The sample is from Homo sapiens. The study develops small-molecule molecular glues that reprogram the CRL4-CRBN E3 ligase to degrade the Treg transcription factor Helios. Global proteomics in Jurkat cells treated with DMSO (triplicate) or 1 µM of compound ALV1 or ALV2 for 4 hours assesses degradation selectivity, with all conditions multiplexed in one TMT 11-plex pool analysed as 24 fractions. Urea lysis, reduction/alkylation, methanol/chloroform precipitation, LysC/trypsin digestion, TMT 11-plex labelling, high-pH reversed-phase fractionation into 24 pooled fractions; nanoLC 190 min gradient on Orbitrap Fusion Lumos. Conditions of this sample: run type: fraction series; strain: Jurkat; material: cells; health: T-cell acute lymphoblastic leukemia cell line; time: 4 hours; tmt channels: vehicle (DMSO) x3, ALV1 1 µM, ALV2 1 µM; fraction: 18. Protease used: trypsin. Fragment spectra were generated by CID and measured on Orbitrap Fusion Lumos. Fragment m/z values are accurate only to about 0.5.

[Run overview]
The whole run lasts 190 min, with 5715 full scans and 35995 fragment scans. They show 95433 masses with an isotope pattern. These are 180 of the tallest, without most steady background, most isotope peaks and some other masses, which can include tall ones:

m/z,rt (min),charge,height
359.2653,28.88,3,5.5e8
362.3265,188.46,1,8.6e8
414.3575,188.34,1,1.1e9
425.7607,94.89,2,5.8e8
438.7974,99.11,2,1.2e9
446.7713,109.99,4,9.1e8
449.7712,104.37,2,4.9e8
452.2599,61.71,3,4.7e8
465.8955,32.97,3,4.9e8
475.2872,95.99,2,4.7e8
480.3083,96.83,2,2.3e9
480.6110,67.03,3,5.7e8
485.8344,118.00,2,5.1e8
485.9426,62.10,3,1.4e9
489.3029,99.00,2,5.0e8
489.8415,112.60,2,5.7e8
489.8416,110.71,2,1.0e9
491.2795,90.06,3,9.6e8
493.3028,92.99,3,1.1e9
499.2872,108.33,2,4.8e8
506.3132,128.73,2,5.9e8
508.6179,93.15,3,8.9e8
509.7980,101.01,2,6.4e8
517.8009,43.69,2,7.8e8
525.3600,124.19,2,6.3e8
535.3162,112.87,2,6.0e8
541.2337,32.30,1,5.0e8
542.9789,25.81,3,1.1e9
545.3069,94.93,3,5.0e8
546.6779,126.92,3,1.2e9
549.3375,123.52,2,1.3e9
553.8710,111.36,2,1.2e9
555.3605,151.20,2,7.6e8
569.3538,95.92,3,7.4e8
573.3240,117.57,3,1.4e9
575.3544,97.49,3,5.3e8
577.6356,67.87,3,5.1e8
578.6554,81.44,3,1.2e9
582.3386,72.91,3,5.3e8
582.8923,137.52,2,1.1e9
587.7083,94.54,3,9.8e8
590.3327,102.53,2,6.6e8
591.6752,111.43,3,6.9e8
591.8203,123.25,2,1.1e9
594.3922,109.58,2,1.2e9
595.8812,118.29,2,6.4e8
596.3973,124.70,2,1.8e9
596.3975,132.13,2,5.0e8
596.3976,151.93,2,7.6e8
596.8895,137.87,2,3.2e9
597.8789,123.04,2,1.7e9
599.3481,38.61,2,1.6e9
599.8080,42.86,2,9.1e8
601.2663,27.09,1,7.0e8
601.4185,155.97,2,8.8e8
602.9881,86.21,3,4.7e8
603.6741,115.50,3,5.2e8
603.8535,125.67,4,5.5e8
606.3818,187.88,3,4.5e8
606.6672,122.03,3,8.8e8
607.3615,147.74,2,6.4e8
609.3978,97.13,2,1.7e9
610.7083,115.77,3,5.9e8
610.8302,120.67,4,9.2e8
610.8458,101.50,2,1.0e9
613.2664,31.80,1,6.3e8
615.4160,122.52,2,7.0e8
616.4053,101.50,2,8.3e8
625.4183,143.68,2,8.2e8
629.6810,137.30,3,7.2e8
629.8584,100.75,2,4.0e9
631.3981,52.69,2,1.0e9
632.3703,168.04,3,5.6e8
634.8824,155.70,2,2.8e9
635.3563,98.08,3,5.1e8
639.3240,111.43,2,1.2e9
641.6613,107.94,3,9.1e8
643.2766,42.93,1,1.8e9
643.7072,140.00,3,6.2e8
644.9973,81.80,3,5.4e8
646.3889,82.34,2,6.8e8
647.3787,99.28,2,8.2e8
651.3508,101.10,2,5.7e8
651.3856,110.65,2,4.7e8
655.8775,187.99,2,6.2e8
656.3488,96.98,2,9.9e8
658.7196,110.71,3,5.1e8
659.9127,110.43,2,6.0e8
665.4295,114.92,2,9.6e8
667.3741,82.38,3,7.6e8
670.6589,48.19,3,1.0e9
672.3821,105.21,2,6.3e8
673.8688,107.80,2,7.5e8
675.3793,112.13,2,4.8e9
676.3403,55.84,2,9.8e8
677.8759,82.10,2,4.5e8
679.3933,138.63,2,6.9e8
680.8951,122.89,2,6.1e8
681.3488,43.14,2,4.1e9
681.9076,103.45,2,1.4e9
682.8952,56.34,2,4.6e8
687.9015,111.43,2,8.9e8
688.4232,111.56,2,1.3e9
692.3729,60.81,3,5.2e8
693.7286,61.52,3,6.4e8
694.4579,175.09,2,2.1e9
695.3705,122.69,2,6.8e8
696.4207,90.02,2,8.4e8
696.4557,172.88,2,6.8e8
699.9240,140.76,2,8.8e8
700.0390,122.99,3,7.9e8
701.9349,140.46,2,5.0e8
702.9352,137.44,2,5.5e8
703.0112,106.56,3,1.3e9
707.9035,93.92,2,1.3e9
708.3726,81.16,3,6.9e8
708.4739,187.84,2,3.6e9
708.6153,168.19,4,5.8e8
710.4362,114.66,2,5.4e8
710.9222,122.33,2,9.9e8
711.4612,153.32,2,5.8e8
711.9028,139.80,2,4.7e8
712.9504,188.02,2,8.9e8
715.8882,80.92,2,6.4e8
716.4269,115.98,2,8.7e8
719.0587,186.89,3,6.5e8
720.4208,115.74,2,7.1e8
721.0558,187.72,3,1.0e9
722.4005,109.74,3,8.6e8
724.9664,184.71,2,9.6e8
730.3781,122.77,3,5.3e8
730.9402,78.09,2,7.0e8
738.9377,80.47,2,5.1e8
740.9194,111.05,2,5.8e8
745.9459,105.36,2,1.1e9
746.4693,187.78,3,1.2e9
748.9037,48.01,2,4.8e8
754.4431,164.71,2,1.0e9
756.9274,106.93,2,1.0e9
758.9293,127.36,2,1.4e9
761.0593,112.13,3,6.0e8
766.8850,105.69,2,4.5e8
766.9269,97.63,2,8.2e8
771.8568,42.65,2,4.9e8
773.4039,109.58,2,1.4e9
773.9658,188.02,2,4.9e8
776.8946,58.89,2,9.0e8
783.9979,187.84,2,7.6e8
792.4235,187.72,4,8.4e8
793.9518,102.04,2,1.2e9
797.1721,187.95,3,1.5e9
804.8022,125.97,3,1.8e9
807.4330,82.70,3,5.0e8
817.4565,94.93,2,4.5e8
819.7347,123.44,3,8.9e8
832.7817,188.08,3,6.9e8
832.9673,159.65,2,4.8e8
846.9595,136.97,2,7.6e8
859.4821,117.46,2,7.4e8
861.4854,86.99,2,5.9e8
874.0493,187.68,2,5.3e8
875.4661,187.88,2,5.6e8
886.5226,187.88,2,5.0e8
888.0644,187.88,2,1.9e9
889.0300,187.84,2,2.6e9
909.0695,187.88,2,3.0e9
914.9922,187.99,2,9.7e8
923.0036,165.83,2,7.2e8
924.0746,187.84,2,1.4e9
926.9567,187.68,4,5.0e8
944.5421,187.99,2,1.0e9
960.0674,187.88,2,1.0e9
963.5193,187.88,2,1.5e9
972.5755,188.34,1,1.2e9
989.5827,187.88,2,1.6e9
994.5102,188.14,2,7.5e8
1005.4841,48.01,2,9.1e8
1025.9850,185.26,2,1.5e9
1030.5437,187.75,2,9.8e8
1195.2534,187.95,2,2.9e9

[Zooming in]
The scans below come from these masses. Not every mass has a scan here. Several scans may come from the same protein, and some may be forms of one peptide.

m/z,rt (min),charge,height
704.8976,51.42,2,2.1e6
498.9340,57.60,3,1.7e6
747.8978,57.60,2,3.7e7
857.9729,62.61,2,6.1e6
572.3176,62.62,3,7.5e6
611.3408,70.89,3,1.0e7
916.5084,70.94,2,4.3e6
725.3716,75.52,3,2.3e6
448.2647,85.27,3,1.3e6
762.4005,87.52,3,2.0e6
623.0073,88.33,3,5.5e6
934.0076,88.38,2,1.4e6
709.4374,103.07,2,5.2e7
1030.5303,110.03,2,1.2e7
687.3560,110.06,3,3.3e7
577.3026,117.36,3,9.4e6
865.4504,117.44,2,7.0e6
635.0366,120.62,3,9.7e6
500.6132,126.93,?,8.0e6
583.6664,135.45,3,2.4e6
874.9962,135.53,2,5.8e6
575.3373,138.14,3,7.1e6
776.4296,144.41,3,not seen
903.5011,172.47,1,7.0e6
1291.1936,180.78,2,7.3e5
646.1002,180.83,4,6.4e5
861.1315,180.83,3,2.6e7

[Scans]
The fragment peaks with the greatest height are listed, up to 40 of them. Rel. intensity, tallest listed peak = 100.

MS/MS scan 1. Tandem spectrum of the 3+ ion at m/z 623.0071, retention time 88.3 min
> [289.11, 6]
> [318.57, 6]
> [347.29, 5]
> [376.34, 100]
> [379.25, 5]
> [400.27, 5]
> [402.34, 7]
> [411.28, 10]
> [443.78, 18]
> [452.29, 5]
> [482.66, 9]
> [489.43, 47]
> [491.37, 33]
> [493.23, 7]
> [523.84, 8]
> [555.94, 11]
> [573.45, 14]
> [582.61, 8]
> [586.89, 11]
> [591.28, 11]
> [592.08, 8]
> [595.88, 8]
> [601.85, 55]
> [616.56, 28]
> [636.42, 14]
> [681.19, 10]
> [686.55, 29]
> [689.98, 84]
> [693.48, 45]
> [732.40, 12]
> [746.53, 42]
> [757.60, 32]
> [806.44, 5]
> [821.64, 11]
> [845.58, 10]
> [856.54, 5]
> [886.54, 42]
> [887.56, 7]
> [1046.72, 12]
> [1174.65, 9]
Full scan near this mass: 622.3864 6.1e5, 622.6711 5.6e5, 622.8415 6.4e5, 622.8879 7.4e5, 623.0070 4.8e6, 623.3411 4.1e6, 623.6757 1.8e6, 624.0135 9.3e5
Ranking:
1. (tmt)-ETILAEC(cam)QGM(ox)IK(tmt), 99%
Protein: Cullin-5 (CUL5, Q93034)
What each peak is:
y1+ 376.34
y2+ 489.43
y3+ 636.42
y4+ 693.48
y4++ 347.29
y5+ 821.64
y5++ 411.28
y6++ 491.37
y7++ 555.94
y8++ 591.28
b3+ 573.45
b4+ 686.55
b5+ 757.60
b6+ 886.54
b6++ 443.78
b7+ 1046.72
b7++ 523.84
b8+ 1174.65
b9++ 616.56
b10++ 689.98
b11++ 746.53
b10-H2O++ 681.19
b6+ isotope 887.56

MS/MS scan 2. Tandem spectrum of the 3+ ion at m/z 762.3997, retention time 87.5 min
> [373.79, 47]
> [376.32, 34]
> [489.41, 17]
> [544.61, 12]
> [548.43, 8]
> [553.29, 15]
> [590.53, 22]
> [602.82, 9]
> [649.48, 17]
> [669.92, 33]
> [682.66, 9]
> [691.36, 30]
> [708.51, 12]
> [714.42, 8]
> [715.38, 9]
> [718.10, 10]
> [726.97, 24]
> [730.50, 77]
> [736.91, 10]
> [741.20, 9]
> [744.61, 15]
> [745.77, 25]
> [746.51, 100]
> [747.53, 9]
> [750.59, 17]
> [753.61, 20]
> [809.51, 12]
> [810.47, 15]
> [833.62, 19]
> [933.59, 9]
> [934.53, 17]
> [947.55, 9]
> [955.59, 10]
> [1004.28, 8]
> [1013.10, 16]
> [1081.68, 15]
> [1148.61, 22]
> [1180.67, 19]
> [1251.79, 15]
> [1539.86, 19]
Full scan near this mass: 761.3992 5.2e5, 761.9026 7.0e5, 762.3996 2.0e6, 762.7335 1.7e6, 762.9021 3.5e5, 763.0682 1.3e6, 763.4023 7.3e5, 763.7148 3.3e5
Ranking:
1. FLGPEDSHVVVASNSPC(cam)LK(tmt), 99%
Protein: Transducin beta-like protein 3 (TBL3, Q12788)
What each peak is:
y1+ 376.32
y2+ 489.41
y3+ 649.48
y5+ 833.62
y6+ 947.55
y9++ 602.82
y17++ 1013.10
b10+ 1081.68
b11+ 1180.67
b12+ 1251.79
b13++ 669.92
b14++ 726.97
b18++ 955.59
y17-H2O++ 1004.28
b14-H2O++ 718.10
y4++ or b7++ 373.79
b5+ or y8-H2O++ 544.61
y4+ or b7+ 746.51
b15+ or y12+ 1539.86

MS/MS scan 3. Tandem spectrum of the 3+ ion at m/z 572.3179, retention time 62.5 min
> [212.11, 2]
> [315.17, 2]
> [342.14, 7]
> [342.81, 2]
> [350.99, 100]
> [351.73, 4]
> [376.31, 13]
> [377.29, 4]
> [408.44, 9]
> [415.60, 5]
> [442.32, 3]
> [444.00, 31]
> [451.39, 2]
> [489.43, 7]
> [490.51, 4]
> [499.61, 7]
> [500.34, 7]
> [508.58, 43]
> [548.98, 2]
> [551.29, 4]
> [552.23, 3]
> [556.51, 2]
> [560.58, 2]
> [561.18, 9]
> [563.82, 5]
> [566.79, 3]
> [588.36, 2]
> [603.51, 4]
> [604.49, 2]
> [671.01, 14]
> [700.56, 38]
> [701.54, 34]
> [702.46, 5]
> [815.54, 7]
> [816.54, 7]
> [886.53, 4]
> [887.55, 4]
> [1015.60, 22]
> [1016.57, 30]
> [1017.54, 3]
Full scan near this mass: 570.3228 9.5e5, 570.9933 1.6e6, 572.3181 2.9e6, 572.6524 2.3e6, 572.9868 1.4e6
Ranking:
1. (tmt)-ENDLNAEPNLK(tmt), 99%
Protein: Biorientation of chromosomes in cell division protein 1-like 1 (BOD1L1, Q8NFC6)
What each peak is:
y1+ 376.31
y2+ 489.43
y3+ 603.51
y4+ 700.56
y4++ 350.99
b3+ 588.36
b5+ 815.54
b5++ 408.44
b6+ 886.53
b6++ 444.00
b7+ 1015.60
b7++ 508.58
y1+ isotope 377.29

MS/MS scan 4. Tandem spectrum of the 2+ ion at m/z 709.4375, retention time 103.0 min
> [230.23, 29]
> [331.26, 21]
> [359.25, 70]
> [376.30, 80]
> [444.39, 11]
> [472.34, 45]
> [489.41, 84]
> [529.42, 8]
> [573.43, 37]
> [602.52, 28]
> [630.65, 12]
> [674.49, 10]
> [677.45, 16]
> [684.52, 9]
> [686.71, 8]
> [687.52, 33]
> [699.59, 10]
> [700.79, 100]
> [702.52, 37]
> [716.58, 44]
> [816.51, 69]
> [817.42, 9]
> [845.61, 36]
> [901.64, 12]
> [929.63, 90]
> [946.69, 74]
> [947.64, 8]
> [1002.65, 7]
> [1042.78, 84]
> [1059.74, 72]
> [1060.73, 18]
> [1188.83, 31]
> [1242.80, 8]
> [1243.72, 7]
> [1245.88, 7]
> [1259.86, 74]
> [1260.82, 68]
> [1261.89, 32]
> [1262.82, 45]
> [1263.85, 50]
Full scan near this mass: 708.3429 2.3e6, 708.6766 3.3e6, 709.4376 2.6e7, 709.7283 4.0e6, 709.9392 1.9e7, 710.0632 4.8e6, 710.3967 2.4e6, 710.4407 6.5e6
Ranking:
1. (tmt)-ELTENILK(tmt), 99%
Protein: Integrator complex subunit 8 (INTS8, Q75QN2)
What each peak is:
y1+ 376.30
y2+ 489.41
y3+ 602.52
y4+ 716.58
y5+ 845.61
y6+ 946.69
y7+ 1059.74
b1+ 359.25
b2+ 472.34
b3+ 573.43
b4+ 702.52
b5+ 816.51
b6+ 929.63
b7+ 1042.78
y4-NH3+ 699.59
b4-H2O+ 684.52
a1+ 331.26
a2+ 444.39
a4+ 674.49
a6+ 901.64
precursor-H2O++ 700.79
b5+ isotope 817.42
y6+ isotope 947.64
y7+ isotope 1060.73

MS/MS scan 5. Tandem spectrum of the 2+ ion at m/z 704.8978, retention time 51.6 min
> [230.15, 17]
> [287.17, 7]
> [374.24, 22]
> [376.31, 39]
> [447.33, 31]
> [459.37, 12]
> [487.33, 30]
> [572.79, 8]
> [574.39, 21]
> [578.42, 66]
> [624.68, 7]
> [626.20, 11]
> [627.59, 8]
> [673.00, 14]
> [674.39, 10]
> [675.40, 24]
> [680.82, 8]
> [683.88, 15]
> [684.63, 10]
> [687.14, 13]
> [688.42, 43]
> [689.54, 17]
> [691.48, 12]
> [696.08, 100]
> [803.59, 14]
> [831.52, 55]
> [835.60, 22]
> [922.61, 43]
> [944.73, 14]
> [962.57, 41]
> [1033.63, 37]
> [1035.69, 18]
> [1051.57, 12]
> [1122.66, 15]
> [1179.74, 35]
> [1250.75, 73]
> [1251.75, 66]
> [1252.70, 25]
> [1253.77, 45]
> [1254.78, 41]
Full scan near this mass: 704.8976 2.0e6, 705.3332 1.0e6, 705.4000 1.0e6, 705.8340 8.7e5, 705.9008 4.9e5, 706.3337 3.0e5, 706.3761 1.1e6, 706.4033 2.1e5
Ranking:
1. (tmt)-GSLSQEMAK(tmt), 99%
Protein: Biorientation of chromosomes in cell division protein 1-like 1 (BOD1L1, Q8NFC6)
What each peak is:
y1+ 376.31
y2+ 447.33
y3+ 578.42
y5+ 835.60
y6+ 922.61
y7+ 1035.69
y8+ 1122.66
b1+ 287.17
b2+ 374.24
b3+ 487.33
b4+ 574.39
b6+ 831.52
b7+ 962.57
b8+ 1033.63
a3+ 459.37
precursor-H2O++ 696.08

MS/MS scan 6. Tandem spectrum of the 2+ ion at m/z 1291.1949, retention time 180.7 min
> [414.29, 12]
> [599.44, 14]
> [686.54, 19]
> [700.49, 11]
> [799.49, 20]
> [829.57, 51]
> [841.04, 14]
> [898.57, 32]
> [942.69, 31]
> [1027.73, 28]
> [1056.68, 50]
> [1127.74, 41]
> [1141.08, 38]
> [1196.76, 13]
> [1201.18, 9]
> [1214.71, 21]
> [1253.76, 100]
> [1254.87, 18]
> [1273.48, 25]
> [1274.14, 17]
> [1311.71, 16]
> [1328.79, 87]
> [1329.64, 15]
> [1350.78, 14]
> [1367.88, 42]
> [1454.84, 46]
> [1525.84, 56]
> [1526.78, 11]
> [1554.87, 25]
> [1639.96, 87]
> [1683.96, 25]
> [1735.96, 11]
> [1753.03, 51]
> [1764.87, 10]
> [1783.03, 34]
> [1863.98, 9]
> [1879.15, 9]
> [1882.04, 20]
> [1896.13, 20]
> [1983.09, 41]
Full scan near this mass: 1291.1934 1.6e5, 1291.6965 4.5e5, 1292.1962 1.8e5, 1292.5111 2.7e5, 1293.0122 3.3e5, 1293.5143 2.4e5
Ranking:
1. (tmt)-AIGQTELNASNPEEVLQLAAQR, 99%
Protein: Integrator complex subunit 8 (INTS8, Q75QN2)
What each peak is:
y6+ 686.54
y7+ 799.49
y8+ 898.57
y9+ 1027.73
y11+ 1253.76
y12+ 1367.88
y13+ 1454.84
y14+ 1525.84
y15+ 1639.96
y16+ 1753.03
y17+ 1882.04
y18+ 1983.09
y21++ 1141.08
b2+ 414.29
b4+ 599.44
b5+ 700.49
b6+ 829.57
b7+ 942.69
b8+ 1056.68
b9+ 1127.74
b10+ 1214.71
b11+ 1328.79
b13+ 1554.87
b14+ 1683.96
b15+ 1783.03
b16+ 1896.13
y12-NH3+ 1350.78
y16-NH3+ 1735.96
y17-H2O+ 1863.98
b10-H2O+ 1196.76
b11-NH3+ 1311.71
b15-H2O+ 1764.87
b16-NH3+ 1879.15
y11+ isotope 1254.87
b11+ isotope 1329.64
y14+ isotope 1526.78

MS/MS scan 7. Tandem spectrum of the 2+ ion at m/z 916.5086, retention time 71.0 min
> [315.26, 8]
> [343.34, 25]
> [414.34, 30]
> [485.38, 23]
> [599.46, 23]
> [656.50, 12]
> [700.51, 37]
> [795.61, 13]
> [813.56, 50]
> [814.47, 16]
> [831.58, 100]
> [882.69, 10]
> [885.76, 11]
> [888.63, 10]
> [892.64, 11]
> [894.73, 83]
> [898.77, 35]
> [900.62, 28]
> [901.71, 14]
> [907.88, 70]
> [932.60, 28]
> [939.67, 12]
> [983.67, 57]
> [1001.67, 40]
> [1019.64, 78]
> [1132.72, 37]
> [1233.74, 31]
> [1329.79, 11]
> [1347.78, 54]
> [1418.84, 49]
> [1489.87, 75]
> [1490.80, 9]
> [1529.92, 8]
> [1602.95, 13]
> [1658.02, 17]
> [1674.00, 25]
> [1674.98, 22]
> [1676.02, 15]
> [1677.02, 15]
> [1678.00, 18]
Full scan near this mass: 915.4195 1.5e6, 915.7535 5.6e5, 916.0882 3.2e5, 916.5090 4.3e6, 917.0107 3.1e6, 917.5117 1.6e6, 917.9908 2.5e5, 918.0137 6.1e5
Ranking:
1. (tmt)-LAANTLSTPSGSSLQR, 99%
Protein: Biorientation of chromosomes in cell division protein 1-like 1 (BOD1L1, Q8NFC6)
What each peak is:
y8+ 831.58
y9+ 932.60
y10+ 1019.64
y11+ 1132.72
y12+ 1233.74
y13+ 1347.78
y14+ 1418.84
y15+ 1489.87
b1+ 343.34
b2+ 414.34
b3+ 485.38
b4+ 599.46
b5+ 700.51
b6+ 813.56
b7+ 900.62
b8+ 1001.67
b12+ 1329.79
b14+ 1529.92
b15+ 1658.02
b6-H2O+ 795.61
b7-H2O+ 882.69
b8-H2O+ 983.67
a1+ 315.26
precursor-H2O++ 907.88
b7+ isotope 901.71
y15+ isotope 1490.80

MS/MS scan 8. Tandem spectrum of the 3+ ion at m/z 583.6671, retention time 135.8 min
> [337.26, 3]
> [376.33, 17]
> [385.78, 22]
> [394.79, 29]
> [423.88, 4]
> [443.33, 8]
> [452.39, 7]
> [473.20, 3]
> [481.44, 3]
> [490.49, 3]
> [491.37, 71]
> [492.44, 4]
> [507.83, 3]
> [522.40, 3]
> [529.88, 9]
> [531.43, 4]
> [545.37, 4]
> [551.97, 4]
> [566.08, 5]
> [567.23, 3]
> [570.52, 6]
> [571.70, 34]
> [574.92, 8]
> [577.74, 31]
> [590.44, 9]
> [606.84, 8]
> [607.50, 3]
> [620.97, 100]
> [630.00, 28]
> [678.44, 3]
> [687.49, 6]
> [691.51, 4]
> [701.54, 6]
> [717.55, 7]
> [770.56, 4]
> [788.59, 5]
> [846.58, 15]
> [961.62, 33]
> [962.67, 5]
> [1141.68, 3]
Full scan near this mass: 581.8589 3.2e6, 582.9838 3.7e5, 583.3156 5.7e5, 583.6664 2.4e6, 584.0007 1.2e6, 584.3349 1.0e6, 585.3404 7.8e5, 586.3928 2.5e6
Ranking:
1. (tmt)-VQLFEDPTVDK(tmt), 99%
Protein: CDK-activating kinase assembly factor MAT1 (MNAT1, P51948)
What each peak is:
y1+ 376.33
y2+ 491.37
y3+ 590.44
y4+ 691.51
y5+ 788.59
y5++ 394.79
y6++ 452.39
b3+ 570.52
b4+ 717.55
b5+ 846.58
b5++ 423.88
b6+ 961.62
b6++ 481.44
b7++ 529.88
b9++ 630.00
b10++ 687.49
y5-H2O+ 770.56
y5-H2O++ 385.78
y6-H2O++ 443.33
y7-H2O++ 507.83
b8-H2O+ 1141.68
b8-H2O++ 571.70
b9-H2O++ 620.97
b10-H2O++ 678.44
precursor-H2O+++ 577.74
y2+ isotope 492.44
b6+ isotope 962.67

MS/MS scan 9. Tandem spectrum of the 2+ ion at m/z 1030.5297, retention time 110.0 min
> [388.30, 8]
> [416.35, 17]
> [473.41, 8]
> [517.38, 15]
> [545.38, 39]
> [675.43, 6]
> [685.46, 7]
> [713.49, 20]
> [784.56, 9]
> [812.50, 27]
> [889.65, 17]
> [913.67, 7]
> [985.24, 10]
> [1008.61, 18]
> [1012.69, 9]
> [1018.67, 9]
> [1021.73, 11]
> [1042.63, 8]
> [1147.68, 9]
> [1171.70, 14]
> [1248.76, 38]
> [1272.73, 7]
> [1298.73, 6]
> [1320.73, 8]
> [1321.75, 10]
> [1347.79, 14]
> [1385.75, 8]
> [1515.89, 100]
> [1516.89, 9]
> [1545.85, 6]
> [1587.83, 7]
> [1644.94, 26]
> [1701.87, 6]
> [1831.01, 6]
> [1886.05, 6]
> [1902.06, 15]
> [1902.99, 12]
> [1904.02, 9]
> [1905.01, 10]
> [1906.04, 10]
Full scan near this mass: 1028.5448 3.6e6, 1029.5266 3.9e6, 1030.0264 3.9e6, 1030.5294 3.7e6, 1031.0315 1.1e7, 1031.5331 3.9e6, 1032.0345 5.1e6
Ranking:
1. (tmt)-GEEPAVTEETLC(cam)VGLAR, 99%
Protein: Diphthine methyl ester synthase (DPH5, Q9H2P9)
What each peak is:
y6+ 675.43
y8+ 889.65
y9+ 1018.67
y10+ 1147.68
y11+ 1248.76
y12+ 1347.79
y14+ 1515.89
b3+ 545.38
b5+ 713.49
b6+ 812.50
b7+ 913.67
b8+ 1042.63
b9+ 1171.70
b10+ 1272.73
b11+ 1385.75
b12+ 1545.85
b14+ 1701.87
b16+ 1886.05
a2+ 388.30
a3+ 517.38
a5+ 685.46
a6+ 784.56
b2+ or y4+ 416.35
y15+ or b13+ 1644.94
precursor-H2O++ 1021.73
y14+ isotope 1516.89

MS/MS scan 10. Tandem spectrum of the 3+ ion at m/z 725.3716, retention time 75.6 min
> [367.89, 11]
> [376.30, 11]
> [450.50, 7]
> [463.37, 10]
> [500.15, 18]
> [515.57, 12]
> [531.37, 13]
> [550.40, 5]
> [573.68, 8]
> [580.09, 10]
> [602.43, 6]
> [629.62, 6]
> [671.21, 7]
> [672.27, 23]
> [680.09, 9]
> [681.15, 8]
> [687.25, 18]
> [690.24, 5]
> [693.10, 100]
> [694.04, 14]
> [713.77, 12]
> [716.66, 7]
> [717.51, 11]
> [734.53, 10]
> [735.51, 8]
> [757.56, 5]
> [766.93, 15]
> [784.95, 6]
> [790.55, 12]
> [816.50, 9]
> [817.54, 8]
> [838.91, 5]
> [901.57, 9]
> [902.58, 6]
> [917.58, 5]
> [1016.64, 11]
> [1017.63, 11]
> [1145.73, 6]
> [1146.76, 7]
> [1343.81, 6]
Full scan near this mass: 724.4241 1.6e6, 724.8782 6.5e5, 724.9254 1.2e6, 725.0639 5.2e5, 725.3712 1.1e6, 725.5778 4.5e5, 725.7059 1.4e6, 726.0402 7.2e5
Ranking: no confident match

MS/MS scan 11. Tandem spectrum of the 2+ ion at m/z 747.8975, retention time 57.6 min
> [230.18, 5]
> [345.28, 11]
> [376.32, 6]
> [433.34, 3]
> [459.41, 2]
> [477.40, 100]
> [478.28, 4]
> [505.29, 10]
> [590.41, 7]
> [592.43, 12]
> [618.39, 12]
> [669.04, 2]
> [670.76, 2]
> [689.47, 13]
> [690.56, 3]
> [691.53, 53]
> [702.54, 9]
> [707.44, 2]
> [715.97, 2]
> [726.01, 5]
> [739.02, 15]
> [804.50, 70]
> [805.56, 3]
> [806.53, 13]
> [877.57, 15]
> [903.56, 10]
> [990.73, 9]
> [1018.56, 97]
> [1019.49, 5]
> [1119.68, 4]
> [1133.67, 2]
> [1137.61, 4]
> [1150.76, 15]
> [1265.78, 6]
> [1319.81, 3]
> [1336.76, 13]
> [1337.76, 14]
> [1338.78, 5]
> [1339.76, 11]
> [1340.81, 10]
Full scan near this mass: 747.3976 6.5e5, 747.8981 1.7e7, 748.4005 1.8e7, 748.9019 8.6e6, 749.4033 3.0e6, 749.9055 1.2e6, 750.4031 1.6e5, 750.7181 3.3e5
Ranking:
1. (tmt)-DC(cam)LADVDTK(tmt), 99%
Protein: Biorientation of chromosomes in cell division protein 1-like 1 (BOD1L1, Q8NFC6) (or a close relative)
What each peak is:
y1+ 376.32
y2+ 477.40
y3+ 592.43
y4+ 691.53
y5+ 806.53
y6+ 877.57
y7+ 990.73
y8+ 1150.76
b1+ 345.28
b2+ 505.29
b3+ 618.39
b4+ 689.47
b5+ 804.50
b6+ 903.56
b7+ 1018.56
b8+ 1119.68
y2-H2O+ 459.41
y8-NH3+ 1133.67
a3+ 590.41
precursor-H2O++ 739.02
y2+ isotope 478.28
b4+ isotope 690.56
b5+ isotope 805.56
b7+ isotope 1019.49

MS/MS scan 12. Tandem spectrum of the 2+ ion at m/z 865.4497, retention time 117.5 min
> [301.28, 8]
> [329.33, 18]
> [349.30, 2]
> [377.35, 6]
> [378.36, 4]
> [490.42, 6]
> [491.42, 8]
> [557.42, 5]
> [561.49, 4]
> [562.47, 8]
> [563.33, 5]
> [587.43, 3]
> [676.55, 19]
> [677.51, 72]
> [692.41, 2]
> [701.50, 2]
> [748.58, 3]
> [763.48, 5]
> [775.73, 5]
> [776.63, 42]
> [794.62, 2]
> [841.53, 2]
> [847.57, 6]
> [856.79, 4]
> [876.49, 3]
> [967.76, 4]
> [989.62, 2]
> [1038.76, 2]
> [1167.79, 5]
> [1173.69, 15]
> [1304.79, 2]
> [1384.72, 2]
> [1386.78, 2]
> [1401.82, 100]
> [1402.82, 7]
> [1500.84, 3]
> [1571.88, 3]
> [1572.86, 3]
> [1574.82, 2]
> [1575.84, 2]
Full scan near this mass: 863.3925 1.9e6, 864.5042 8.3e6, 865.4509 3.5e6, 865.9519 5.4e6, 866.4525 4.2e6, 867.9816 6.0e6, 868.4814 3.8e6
Ranking:
1. (tmt)-VPMPSLIAENNC(cam)R, 99%
Protein: Biorientation of chromosomes in cell division protein 1-like 1 (BOD1L1, Q8NFC6)
What each peak is:
y4+ 563.33
y5+ 692.41
y6+ 763.48
y7+ 876.49
y8+ 989.62
y10+ 1173.69
y10++ 587.43
y11+ 1304.79
y12+ 1401.82
y12++ 701.50
b1+ 329.33
b3+ 557.42
b7+ 967.76
b8+ 1038.76
b9+ 1167.79
y12-NH3+ 1384.72
a1+ 301.28
precursor-H2O++ 856.79
y12+ isotope 1402.82

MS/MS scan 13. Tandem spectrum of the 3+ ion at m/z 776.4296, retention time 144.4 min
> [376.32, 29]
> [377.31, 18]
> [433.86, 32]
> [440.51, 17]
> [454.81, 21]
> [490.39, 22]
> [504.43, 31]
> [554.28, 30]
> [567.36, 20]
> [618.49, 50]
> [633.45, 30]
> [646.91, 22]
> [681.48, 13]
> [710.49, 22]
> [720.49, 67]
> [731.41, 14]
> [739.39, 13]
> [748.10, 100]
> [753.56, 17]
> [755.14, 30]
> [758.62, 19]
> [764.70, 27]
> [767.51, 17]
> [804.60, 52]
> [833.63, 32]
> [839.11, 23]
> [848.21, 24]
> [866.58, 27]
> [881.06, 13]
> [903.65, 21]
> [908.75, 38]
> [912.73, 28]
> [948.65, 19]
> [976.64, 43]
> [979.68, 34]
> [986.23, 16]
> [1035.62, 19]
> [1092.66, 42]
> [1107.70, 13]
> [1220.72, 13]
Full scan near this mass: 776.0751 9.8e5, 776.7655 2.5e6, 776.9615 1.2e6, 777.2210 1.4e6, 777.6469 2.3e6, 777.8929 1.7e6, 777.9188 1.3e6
Ranking:
1. (tmt)-ISHWLLQQGSDLSEQK(tmt), 99%
Protein: Homeobox-containing protein 1 (HMBOX1, Q6NT76)
What each peak is:
y1+ 376.32
y2+ 504.43
y3+ 633.45
y4+ 720.49
y5+ 833.63
y6+ 948.65
y7+ 1035.62
y8+ 1092.66
y9+ 1220.72
y11++ 731.41
y13++ 881.06
b3+ 567.36
b4+ 753.56
b5+ 866.58
b5++ 433.86
b6+ 979.68
b6++ 490.39
b7+ 1107.70
b8++ 618.49
b9++ 646.91
b11++ 748.10
b12++ 804.60
b13++ 848.21
b14++ 912.73
b15++ 976.64
b10-H2O++ 681.48
b13-H2O++ 839.11
b14-H2O++ 903.65

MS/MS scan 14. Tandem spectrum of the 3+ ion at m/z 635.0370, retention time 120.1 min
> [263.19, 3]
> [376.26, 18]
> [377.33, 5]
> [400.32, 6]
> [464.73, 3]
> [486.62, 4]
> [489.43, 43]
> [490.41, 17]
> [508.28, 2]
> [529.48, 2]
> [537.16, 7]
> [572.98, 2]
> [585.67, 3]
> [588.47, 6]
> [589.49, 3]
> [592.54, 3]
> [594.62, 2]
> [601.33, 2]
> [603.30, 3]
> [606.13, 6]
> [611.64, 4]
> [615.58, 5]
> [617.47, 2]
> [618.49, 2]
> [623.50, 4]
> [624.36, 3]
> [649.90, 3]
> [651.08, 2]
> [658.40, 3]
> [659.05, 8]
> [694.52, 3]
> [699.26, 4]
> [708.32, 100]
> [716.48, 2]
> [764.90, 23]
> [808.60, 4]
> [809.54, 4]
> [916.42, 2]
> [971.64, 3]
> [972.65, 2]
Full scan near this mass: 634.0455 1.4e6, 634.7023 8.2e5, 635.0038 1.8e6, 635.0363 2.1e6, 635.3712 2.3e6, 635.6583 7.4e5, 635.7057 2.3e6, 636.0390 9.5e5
Ranking:
1. (tmt)-AVPPDVYTDQVIK(tmt), 99%
Protein: Integrator complex subunit 8 (INTS8, Q75QN2)
What each peak is:
y1+ 376.26
y2+ 489.43
y3+ 588.47
y4+ 716.48
b2+ 400.32
b6+ 808.60
b7+ 971.64
b10++ 658.40
b11++ 708.32
b12++ 764.90
y1+ isotope 377.33
y2+ isotope 490.41
y3+ isotope 589.49
b7+ isotope 972.65

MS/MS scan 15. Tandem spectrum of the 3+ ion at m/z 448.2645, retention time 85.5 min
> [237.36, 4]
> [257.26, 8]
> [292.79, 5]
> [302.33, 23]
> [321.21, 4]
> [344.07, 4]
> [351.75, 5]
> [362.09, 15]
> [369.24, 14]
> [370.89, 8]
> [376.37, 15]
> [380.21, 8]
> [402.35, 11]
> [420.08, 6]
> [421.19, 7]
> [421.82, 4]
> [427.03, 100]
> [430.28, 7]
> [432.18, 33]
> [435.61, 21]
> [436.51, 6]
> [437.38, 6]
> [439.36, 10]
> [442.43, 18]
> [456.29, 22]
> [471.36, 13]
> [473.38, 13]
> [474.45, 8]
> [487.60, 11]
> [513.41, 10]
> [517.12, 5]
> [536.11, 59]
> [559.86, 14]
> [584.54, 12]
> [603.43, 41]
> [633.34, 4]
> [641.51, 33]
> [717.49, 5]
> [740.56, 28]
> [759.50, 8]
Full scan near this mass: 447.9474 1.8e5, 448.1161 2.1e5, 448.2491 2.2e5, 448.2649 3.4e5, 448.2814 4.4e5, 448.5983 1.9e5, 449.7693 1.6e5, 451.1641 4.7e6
Ranking:
1. (tmt)-QLLGVFSGHR, 99%
Protein: Transducin beta-like protein 3 (TBL3, Q12788)
What each peak is:
y3+ 369.24
y4+ 456.29
y5+ 603.43
y5++ 302.33
y6++ 351.75
y7+ 759.50
y7++ 380.21
b2+ 471.36
b3+ 584.54
b4+ 641.51
b5+ 740.56
b5++ 370.89
y4-NH3+ 439.36
precursor-H2O+++ 442.43

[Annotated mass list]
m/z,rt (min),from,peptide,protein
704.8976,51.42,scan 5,(tmt)-GSLSQEMAK(tmt),BOD1L1
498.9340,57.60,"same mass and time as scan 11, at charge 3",(tmt)-DC(cam)LADVDTK(tmt),BOD1L1 (or a close relative)
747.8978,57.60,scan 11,(tmt)-DC(cam)LADVDTK(tmt),BOD1L1 (or a close relative)
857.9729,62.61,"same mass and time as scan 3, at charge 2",(tmt)-ENDLNAEPNLK(tmt),BOD1L1
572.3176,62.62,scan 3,(tmt)-ENDLNAEPNLK(tmt),BOD1L1
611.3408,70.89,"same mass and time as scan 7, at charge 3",(tmt)-LAANTLSTPSGSSLQR,BOD1L1
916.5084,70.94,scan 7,(tmt)-LAANTLSTPSGSSLQR,BOD1L1
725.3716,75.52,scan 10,unknown,-
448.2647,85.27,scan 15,(tmt)-QLLGVFSGHR,TBL3
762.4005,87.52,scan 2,FLGPEDSHVVVASNSPC(cam)LK(tmt),TBL3
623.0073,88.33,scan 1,(tmt)-ETILAEC(cam)QGM(ox)IK(tmt),CUL5
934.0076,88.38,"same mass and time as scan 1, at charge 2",(tmt)-ETILAEC(cam)QGM(ox)IK(tmt),CUL5
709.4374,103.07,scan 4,(tmt)-ELTENILK(tmt),INTS8
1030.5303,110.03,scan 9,(tmt)-GEEPAVTEETLC(cam)VGLAR,DPH5
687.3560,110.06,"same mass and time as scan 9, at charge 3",(tmt)-GEEPAVTEETLC(cam)VGLAR,DPH5
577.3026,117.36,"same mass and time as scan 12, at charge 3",(tmt)-VPMPSLIAENNC(cam)R,BOD1L1
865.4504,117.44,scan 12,(tmt)-VPMPSLIAENNC(cam)R,BOD1L1
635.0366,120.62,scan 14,(tmt)-AVPPDVYTDQVIK(tmt),INTS8
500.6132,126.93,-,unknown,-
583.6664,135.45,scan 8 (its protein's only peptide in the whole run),(tmt)-VQLFEDPTVDK(tmt),MNAT1 (rests on one peptide)
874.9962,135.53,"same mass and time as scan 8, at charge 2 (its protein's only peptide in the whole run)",(tmt)-VQLFEDPTVDK(tmt),MNAT1 (rests on one peptide)
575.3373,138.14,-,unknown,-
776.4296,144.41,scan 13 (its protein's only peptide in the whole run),(tmt)-ISHWLLQQGSDLSEQK(tmt),HMBOX1 (rests on one peptide)
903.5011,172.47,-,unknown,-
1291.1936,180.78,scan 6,(tmt)-AIGQTELNASNPEEVLQLAAQR,INTS8
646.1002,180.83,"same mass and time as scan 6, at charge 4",(tmt)-AIGQTELNASNPEEVLQLAAQR,INTS8
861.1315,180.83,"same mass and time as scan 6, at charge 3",(tmt)-AIGQTELNASNPEEVLQLAAQR,INTS8

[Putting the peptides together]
- Scans 2 and 15: 2 peptides of Transducin beta-like protein 3 (TBL3, Q12788). These scans cover residues 342-360 and 512-521 of its 808 residues.
- Scans 3, 5, 7, 11 and 12: 5 peptides of Biorientation of chromosomes in cell division protein 1-like 1 (BOD1L1, Q8NFC6). These scans cover residues 73-81, 1076-1084, 1089-1104, 1413-1423 and 2373-2385 of its 3051 residues. 1 of the peptides could also come from a close relative.
- Scans 4, 6 and 14: 3 peptides of Integrator complex subunit 8 (INTS8, Q75QN2). These scans cover residues 182-189, 870-882 and 960-981 of its 995 residues.